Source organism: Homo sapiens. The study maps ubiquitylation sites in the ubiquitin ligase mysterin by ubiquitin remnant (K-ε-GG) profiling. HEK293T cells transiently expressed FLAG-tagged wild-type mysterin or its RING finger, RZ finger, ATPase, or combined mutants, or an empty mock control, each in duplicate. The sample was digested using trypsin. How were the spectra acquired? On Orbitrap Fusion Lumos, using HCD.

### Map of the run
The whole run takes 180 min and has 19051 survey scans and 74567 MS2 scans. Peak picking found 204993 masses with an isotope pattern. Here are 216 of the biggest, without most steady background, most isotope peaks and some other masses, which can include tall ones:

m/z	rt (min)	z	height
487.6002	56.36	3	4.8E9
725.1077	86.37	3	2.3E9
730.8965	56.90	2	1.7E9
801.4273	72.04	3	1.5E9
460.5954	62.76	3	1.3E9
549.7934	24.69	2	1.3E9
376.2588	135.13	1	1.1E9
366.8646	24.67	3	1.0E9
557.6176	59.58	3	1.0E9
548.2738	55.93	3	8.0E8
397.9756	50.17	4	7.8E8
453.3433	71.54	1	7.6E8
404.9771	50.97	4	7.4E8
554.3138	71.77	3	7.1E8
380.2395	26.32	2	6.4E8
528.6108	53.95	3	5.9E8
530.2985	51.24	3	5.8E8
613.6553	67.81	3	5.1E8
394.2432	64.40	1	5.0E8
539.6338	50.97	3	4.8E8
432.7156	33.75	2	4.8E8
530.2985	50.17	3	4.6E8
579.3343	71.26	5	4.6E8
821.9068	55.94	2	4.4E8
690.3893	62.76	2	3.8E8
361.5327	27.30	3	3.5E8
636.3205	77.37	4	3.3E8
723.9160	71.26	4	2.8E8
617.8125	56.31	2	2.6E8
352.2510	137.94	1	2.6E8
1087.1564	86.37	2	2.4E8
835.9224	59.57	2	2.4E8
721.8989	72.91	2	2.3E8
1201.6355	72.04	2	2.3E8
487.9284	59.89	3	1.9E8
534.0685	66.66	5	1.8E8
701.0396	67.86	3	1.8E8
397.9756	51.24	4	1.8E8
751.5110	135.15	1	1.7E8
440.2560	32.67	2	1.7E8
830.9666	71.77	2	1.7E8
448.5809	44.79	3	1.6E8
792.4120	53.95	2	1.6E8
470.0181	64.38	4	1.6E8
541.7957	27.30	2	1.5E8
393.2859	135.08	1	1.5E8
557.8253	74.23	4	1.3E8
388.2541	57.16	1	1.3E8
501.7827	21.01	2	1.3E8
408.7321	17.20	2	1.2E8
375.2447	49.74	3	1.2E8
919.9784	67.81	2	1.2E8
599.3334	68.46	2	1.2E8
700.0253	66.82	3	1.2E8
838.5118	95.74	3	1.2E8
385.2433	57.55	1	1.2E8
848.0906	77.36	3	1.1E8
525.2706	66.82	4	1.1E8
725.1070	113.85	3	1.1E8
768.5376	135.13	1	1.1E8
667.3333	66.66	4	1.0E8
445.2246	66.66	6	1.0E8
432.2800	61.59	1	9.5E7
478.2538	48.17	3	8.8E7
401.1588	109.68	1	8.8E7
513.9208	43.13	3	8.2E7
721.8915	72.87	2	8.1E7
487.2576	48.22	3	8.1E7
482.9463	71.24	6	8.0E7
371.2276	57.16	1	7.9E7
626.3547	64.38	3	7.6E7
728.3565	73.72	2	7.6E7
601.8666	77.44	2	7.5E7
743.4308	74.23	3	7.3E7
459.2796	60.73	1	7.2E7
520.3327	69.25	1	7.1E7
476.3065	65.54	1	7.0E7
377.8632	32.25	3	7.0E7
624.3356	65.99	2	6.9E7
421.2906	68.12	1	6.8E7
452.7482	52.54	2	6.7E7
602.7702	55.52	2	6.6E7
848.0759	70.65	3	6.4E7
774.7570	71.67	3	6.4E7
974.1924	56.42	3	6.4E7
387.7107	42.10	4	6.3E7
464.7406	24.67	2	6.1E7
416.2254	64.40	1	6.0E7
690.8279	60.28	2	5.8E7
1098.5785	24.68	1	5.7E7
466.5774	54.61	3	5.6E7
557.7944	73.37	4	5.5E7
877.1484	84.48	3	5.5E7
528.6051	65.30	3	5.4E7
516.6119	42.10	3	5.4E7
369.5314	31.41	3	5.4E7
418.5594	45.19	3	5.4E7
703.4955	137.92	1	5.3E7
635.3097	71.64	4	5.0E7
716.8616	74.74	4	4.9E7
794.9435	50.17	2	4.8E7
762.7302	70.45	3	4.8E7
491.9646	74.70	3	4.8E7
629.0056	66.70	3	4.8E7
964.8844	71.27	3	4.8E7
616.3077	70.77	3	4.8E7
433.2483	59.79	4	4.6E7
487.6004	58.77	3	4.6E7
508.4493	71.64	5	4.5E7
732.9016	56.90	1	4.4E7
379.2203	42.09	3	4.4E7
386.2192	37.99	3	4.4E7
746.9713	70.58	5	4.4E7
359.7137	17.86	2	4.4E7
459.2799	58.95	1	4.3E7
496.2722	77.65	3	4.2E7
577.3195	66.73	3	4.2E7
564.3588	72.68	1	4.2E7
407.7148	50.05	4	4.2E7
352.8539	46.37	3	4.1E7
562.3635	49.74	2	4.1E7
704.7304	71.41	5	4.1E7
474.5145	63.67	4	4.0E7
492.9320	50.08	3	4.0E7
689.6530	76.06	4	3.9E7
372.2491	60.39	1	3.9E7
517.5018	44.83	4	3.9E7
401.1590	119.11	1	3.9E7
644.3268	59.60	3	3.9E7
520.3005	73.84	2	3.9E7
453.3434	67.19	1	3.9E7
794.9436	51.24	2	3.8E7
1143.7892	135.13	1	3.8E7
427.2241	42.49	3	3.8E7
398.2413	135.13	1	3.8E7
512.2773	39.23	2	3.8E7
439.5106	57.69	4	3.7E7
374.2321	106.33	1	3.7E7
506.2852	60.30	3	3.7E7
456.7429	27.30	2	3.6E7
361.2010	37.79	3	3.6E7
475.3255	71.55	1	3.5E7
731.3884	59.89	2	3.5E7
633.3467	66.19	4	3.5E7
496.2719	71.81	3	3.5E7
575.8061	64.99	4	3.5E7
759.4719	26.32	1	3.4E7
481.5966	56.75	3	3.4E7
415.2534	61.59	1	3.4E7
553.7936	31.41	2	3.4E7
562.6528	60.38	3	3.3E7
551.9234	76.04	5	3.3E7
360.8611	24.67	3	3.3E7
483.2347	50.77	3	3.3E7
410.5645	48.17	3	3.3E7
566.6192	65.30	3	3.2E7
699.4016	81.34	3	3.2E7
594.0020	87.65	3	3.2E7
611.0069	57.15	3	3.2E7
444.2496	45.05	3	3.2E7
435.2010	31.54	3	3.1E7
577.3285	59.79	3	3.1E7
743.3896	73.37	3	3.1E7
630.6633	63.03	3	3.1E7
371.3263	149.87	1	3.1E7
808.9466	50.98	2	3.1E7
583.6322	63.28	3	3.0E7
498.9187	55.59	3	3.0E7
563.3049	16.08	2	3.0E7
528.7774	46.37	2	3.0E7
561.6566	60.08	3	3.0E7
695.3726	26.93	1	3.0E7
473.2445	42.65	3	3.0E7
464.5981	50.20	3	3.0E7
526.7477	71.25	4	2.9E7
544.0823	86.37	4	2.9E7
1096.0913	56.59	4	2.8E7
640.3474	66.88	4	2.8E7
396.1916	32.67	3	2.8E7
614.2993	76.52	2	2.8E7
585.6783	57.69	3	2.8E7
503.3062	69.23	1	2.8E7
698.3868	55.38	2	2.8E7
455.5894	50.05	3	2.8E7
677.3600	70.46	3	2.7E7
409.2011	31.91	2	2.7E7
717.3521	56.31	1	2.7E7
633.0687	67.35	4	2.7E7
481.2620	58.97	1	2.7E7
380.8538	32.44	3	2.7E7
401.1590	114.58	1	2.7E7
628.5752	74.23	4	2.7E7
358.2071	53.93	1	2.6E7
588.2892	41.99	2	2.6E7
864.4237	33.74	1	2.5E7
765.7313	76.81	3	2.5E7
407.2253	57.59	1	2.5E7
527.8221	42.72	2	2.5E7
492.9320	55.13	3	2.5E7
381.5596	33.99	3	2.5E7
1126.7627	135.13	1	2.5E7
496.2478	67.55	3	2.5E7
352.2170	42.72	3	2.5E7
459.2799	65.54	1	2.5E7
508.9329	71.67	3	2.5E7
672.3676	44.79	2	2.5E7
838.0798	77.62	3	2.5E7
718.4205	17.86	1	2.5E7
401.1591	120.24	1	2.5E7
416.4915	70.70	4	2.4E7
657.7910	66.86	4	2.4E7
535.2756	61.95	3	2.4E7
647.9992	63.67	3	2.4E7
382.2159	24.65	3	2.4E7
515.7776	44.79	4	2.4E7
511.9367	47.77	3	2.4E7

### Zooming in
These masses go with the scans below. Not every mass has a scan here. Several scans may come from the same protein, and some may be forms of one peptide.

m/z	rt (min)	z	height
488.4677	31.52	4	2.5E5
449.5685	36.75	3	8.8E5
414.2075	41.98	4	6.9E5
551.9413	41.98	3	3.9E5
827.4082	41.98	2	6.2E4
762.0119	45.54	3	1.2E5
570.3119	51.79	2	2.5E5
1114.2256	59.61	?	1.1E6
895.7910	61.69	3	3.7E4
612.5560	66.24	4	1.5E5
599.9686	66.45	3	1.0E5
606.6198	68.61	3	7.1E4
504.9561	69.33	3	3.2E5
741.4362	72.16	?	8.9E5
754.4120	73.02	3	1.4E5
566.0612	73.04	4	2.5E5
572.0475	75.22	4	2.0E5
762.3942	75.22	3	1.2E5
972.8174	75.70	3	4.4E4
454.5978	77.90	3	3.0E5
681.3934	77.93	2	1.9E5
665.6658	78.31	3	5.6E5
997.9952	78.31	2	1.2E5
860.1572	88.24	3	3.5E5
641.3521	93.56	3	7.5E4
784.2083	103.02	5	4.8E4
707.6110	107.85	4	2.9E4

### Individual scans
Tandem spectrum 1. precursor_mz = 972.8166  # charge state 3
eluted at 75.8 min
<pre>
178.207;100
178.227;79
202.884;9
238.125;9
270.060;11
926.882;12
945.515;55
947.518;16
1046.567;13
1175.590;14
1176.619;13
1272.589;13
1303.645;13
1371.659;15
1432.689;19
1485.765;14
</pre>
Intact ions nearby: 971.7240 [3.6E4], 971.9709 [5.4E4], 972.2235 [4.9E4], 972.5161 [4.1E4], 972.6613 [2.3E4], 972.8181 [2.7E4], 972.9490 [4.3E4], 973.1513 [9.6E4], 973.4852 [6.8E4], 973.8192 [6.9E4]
Best hit: SSVSHSVLSEMQVIEQETPVSAK(+114.04)SSR
Match probability: 90%
Peak annotations: 945.515: y8+, 1046.567: y9+, 1175.590: y10+, 1272.589: b12+, 1303.645: y11+, 1371.659: b13+, 1432.689: y12+

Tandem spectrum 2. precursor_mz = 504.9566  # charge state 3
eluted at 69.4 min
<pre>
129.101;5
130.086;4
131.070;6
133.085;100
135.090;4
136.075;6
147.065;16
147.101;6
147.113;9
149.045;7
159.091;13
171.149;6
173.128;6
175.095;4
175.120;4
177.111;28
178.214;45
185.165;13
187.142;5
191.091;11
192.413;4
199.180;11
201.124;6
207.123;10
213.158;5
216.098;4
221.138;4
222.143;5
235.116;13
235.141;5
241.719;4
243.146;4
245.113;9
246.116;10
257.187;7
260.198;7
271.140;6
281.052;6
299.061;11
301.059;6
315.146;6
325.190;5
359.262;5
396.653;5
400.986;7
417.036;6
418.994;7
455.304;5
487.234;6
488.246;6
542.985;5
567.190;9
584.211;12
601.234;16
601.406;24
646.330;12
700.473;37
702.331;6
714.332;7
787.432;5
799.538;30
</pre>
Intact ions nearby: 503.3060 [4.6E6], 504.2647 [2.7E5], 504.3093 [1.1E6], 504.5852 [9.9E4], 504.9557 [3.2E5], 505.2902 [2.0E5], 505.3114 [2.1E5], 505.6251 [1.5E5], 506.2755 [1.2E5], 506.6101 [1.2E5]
Best hit: WQGNDIVVK(+114.04)VLK
Match probability: 99%
Peak annotations: 129.101: y1-H2O+, 130.086: y1-NH3+, 147.113: y1+, 159.091: Imm-W, 260.198: y2+, 315.146: b2+, 359.262: y3+, 584.211: b5-NH3+, 601.234: b5+, 601.406: y4+, 700.473: y5+, 714.332: b6+, 799.538: y6+

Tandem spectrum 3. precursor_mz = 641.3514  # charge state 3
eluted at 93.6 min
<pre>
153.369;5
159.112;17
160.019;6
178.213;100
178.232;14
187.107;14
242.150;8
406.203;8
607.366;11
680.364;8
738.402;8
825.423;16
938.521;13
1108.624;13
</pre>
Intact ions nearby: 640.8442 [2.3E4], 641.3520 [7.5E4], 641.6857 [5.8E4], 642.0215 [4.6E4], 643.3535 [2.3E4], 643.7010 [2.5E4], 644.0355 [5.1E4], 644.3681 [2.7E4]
Best hit: SVLDIGAGTGILSMFAK(+114.04)K
Match probability: 85%
Peak annotations: 159.112: a2+, 187.107: b2+, 242.150: internal-IGA, 607.366: y4+, 738.402: y5+, 825.423: y6+, 938.521: y7+, 1108.624: y9+

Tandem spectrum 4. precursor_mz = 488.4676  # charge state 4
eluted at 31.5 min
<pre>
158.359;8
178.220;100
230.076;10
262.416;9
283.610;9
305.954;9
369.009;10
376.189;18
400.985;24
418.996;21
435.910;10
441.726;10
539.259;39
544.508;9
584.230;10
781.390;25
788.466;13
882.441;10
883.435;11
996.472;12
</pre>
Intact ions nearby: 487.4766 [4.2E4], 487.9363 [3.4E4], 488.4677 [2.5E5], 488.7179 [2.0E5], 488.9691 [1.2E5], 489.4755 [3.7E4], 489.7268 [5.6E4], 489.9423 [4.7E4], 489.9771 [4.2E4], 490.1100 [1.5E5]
Best hit: QHGC(+57.02)TANDANTK(+114.04)YNSR
Match probability: 90%
Peak annotations: 283.610: b5-H2O++, 376.189: y3+, 441.726: y6++, 539.259: y4+, 584.230: b5+, 781.390: y5+, 882.441: y6+, 996.472: y7+

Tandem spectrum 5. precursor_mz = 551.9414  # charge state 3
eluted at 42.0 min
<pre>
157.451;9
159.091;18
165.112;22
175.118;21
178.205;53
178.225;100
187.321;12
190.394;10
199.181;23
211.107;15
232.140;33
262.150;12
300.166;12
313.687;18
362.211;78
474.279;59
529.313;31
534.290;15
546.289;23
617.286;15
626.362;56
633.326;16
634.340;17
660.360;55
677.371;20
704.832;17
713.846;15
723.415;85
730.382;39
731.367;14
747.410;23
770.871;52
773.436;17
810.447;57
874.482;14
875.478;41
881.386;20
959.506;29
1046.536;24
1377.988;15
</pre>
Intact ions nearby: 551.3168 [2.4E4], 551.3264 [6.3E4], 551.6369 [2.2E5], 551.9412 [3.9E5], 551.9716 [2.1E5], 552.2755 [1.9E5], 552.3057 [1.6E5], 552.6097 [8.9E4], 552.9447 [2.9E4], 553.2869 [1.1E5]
Best hit: LNENHSGELWK(+114.04)GR
Match probability: 99%
Peak annotations: 159.091: Imm-W, 175.118: y1+, 211.107: b2-NH3+, 232.140: y2+, 474.279: y3+, 660.360: y4+, 704.832: y11-H2O++, 713.846: y11++, 770.871: y12++, 773.436: y5+, 881.386: b8+, 959.506: y7+, 1046.536: y8+

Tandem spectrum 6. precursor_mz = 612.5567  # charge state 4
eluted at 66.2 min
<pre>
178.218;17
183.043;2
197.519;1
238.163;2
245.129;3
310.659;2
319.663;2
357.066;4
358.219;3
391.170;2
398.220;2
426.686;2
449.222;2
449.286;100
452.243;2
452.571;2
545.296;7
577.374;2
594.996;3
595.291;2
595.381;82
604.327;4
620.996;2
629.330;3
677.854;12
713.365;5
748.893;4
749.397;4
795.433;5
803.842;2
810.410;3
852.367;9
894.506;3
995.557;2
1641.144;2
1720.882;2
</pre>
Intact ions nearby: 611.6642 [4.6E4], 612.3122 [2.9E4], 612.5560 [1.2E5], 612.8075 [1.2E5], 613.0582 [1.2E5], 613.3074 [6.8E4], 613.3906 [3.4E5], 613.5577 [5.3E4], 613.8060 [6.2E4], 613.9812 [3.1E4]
Best hit: YK(+114.04)GGTC(+57.02)AVAAPFDTVHIPEATK
Match probability: 90%
Peak annotations: 391.170: b6++, 398.220: y7++, 426.686: b7++, 452.243: y12+++, 545.296: y5+, 629.330: y11++, 677.854: y12++, 713.365: y13++, 748.893: y14++, 749.397: y14++ iso1, 795.433: y7+, 852.367: b7+, 894.506: y8+, 995.557: y9+

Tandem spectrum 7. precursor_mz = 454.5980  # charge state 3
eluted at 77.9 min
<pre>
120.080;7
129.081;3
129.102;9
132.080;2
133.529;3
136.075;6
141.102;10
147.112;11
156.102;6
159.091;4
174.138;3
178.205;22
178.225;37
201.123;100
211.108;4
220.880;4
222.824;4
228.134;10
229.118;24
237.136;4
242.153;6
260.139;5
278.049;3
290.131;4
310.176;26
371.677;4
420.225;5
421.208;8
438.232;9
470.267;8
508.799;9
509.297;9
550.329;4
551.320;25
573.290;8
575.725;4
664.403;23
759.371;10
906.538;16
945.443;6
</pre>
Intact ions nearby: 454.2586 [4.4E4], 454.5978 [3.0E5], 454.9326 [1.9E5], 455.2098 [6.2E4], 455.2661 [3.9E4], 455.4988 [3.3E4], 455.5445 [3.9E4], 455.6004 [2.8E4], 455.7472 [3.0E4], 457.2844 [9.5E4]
Best hit: DIVQK(+114.04)LLQYK
Match probability: 99%
Peak annotations: 129.102: y1-H2O+, 136.075: Imm-Y, 147.112: y1+, 201.123: a2+, 211.108: b2-H2O+, 228.134: internal-VQ, 229.118: b2+, 310.176: y2+, 420.225: y3-H2O+, 421.208: y3-NH3+, 438.232: y3+, 509.297: y7-NH3++, 551.320: y4+, 664.403: y5+, 906.538: y6+

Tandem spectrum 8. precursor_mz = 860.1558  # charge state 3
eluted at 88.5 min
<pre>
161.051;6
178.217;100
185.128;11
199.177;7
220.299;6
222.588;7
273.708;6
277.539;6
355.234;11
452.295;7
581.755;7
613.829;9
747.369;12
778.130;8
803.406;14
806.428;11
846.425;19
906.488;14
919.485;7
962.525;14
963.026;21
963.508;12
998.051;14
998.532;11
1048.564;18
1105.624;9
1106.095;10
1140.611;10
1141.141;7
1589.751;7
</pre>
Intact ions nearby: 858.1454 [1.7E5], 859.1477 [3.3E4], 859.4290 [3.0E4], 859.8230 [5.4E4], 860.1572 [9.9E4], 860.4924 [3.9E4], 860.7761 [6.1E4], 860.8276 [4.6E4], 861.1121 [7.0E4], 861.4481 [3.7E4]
Best hit: not identified

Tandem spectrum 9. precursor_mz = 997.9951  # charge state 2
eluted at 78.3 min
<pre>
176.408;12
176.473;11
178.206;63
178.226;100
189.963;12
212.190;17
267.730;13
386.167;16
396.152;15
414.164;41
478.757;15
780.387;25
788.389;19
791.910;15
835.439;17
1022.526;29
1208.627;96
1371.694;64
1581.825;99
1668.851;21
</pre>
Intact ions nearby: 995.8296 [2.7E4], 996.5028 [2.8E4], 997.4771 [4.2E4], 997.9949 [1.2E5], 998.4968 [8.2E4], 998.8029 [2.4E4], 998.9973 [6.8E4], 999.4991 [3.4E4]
Best hit: DPNSPLYSVK(+114.04)SFEELR
Match probability: 90%
Peak annotations: 386.167: a4+, 396.152: b4-H2O+, 414.164: b4+, 780.387: y6+, 1022.526: y7+, 1208.627: y9+, 1371.694: y10+, 1581.825: y12+, 1668.851: y13+

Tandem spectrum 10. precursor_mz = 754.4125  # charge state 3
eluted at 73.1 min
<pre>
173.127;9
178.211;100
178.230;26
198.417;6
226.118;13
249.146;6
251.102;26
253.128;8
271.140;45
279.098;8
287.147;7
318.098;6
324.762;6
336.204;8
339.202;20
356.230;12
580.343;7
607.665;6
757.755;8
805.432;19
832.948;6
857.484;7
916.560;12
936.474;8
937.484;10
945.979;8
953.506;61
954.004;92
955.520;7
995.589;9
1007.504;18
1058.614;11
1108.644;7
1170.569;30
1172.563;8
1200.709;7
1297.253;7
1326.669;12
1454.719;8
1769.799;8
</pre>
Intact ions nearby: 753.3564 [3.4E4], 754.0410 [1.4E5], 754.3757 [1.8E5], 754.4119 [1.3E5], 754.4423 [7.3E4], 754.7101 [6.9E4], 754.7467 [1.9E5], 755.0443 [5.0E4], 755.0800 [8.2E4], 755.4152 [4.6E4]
Best hit: LK(+114.04)PQLLQGVYAMGFNRPSK
Match probability: 90%
Peak annotations: 339.202: b2-NH3+, 356.230: b2+, 580.343: internal-PQLLQ, 805.432: y7+, 936.474: y8+, 953.506: y17++, 954.004: y17++ iso1, 1007.504: y9+, 1170.569: y10+, 1326.669: y12+, 1454.719: y13+

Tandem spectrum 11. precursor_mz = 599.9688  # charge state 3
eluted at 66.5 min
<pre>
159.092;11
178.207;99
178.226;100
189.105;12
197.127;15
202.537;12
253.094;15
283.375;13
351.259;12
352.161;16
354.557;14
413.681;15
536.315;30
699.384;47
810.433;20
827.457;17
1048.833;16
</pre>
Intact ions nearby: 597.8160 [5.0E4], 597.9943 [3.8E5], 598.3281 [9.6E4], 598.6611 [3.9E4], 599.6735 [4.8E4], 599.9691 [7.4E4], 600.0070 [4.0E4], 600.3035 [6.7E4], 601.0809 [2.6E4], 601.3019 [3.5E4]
Best hit: HDVK(+114.04)ETFQYTLFR
Match probability: 90%
Peak annotations: 253.094: b2+, 352.161: b3+, 536.315: y4+, 699.384: y5+, 827.457: y6+

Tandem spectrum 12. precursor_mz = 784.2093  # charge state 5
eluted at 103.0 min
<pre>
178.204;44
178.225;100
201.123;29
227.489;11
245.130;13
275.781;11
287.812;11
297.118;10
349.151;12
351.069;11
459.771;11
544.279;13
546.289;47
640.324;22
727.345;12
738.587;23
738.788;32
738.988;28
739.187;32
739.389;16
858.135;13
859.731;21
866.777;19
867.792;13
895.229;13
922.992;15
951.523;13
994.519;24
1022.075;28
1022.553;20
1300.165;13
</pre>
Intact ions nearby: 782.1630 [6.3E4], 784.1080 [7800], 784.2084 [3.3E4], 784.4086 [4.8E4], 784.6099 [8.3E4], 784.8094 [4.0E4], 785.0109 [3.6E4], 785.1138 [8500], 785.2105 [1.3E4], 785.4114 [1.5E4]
Best hit: EVPFADLSNMEIGMK(+114.04)VALEGLRPTIPPGISPHVC(+57.02)K
Match probability: 60%
Peak annotations: 201.123: a2+, 544.279: b5+, 546.289: y10++, 640.324: y5+, 738.587: y33^5, 738.788: y33^5 iso1, 738.988: y33^5 iso2, 739.187: y33^5 iso3, 994.519: y9+

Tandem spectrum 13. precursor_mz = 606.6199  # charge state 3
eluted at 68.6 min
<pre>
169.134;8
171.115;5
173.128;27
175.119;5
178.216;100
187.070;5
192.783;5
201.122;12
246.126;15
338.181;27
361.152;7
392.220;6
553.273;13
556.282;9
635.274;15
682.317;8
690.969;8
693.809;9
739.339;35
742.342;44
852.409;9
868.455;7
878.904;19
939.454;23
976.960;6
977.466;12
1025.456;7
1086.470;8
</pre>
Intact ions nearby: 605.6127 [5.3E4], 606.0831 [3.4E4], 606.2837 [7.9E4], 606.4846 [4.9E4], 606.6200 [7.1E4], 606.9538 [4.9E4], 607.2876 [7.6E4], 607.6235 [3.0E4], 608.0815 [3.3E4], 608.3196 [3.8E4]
Best hit: YK(+114.04)DNPFSLGESFGSR
Match probability: 99%
Peak annotations: 175.119: y1+, 553.273: y5+, 635.274: b4+, 682.317: y6+, 739.339: y7+, 939.454: y9+

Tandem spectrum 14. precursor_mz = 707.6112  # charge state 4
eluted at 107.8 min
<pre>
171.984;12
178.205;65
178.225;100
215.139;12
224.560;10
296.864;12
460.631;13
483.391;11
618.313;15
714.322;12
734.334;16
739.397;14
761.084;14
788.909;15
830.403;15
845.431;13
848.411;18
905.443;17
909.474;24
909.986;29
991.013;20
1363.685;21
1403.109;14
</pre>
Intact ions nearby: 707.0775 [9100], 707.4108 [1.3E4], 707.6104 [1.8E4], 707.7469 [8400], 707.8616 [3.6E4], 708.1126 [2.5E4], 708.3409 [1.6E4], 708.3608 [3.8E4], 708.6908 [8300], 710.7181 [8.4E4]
Best hit: FQALC(+57.02)NLYGAITIAQAMIFC(+57.02)HTRK
Match probability: 60%
Peak annotations: 734.334: b6+, 788.909: y13++, 830.403: y6-H2O+, 848.411: y6+, 909.474: y16++, 991.013: y17++

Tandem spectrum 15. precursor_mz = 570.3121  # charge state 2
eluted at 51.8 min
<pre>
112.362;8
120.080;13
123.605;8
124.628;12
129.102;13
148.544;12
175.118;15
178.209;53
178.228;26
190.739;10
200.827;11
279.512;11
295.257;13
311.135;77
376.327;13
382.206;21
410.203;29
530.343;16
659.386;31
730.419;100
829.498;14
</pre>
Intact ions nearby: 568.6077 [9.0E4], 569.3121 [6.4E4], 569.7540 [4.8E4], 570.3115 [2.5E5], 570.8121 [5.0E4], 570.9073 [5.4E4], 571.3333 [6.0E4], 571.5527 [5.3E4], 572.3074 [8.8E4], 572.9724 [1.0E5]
Best hit: (-17.03)-QAQVAEK(+114.04)LR
Match probability: 99%
Peak annotations: 175.118: y1+, 311.135: b3+, 382.206: a4+, 410.203: b4+, 530.343: y3+, 659.386: y4+, 730.419: y5+, 829.498: y6+

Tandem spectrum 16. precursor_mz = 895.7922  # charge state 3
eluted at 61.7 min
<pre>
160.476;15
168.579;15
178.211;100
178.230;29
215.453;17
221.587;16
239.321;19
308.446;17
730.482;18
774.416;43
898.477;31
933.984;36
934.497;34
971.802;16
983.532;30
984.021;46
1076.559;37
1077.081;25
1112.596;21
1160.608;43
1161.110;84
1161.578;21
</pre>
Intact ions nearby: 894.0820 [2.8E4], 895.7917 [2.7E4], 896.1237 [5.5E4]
Best hit: MYAPAWVAPEALQKK(+114.04)PEDTNRR
Match probability: 35%
Other candidates: MYAPAWVAPEALQK(+114.04)KPEDTNRR, 25%
The peaks do not settle the modification site.
Peak annotations (best match): 898.477: y14++, 933.984: y15++, 983.532: y16++, 1076.559: y17++, 1160.608: y19++, 1161.110: y19++ iso1

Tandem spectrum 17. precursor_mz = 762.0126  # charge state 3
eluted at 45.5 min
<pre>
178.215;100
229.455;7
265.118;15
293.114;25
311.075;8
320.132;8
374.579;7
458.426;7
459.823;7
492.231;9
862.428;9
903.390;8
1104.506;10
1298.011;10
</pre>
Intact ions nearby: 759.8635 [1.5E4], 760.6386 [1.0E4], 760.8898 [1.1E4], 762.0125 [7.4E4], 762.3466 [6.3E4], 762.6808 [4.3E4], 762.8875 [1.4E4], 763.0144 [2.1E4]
Best hit: YEVSK(+114.04)SENENQEQIEESK
Match probability: 60%
Peak annotations: 265.118: a2+, 293.114: b2+, 492.231: y4+, 862.428: y7+, 1104.506: y9+

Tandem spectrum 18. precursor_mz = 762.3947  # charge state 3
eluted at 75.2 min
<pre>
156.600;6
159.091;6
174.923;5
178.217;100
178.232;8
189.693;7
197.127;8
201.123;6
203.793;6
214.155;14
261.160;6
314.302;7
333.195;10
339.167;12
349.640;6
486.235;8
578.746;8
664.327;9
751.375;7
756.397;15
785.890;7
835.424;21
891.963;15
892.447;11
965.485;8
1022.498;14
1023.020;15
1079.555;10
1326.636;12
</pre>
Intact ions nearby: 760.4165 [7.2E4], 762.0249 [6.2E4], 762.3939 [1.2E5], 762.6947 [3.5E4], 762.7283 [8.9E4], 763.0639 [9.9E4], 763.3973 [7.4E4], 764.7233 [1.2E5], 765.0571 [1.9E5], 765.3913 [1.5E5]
Best hit: QLNFLTK(+114.04)LNENHSGELWK
Match probability: 90%
Peak annotations: 159.091: Imm-W, 214.155: a2+, 333.195: y2+, 339.167: b3-NH3+, 486.235: b4-NH3+, 756.397: precursor-H2O+++, 835.424: y13++, 891.963: y14++, 965.485: y15++, 1022.498: y16++, 1326.636: y11+

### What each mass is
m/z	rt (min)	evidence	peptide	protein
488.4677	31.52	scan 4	QHGC(+57.02)TANDANTK(+114.04)YNSR	ARFGAP2
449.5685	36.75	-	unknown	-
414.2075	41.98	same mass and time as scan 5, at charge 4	LNENHSGELWK(+114.04)GR	ILK
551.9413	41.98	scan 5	LNENHSGELWK(+114.04)GR	ILK
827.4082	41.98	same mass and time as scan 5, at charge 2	LNENHSGELWK(+114.04)GR	ILK
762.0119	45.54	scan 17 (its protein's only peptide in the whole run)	YEVSK(+114.04)SENENQEQIEESK (uncertain)	TMX3, if the peptide is right (rests on one peptide)
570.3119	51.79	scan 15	(-17.03)-QAQVAEK(+114.04)LR	ARFGAP2
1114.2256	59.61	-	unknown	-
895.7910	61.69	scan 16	MYAPAWVAPEALQKK(+114.04)PEDTNRR (only a guess)	ILK, if the peptide is right
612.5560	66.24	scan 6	YK(+114.04)GGTC(+57.02)AVAAPFDTVHIPEATK	TRMT2A
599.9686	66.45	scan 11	HDVK(+114.04)ETFQYTLFR	PRMT9
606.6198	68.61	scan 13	YK(+114.04)DNPFSLGESFGSR	ARFGAP2
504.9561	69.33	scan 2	WQGNDIVVK(+114.04)VLK	ILK
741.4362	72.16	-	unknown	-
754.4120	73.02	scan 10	LK(+114.04)PQLLQGVYAMGFNRPSK	DDX19A (or a close relative)
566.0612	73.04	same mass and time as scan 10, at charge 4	LK(+114.04)PQLLQGVYAMGFNRPSK	DDX19A (or a close relative)
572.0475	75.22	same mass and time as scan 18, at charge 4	QLNFLTK(+114.04)LNENHSGELWK	ILK
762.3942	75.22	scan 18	QLNFLTK(+114.04)LNENHSGELWK	ILK
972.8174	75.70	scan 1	SSVSHSVLSEMQVIEQETPVSAK(+114.04)SSR	ARFGAP2
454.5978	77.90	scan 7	DIVQK(+114.04)LLQYK	ILK
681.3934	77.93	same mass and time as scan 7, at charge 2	DIVQK(+114.04)LLQYK	ILK
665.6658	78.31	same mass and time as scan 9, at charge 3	DPNSPLYSVK(+114.04)SFEELR	DDX19A (or a close relative)
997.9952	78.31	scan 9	DPNSPLYSVK(+114.04)SFEELR	DDX19A (or a close relative)
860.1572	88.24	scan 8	unknown	-
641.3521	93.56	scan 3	SVLDIGAGTGILSMFAK(+114.04)K	PRMT9
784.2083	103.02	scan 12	EVPFADLSNMEIGMK(+114.04)VALEGLRPTIPPGISPHVC(+57.02)K (uncertain)	ILK, if the peptide is right
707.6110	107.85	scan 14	FQALC(+57.02)NLYGAITIAQAMIFC(+57.02)HTRK (uncertain)	DDX19A (or a close relative), if the peptide is right

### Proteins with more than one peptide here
- Scans 1, 4, 13 and 15: 4 peptides of ADP-ribosylation factor GTPase-activating protein 2 (ARFGAP2, Q8N6H7). These scans cover residues 94-109, 247-255, 314-339 and 358-372 of its 521 residues.
- Scans 2, 5, 7 and 18: 4 peptides of Scaffold protein ILK (ILK, Q13418). These scans cover residues 81-90 and 192-223 of its 452 residues. Scans 12 and 16 may belong here too.
- Scans 3 and 11: 2 peptides of Protein arginine N-methyltransferase 9 (PRMT9, Q6P2P2). These scans cover residues 60-72 and 180-197 of its 845 residues.
- Scans 9 and 10: 2 peptides of ATP-dependent RNA helicase DDX19A (DDX19A, Q9NUU7). These scans cover residues 82-116 of its 478 residues. Each could also come from a close relative. Scan 14 may belong here too.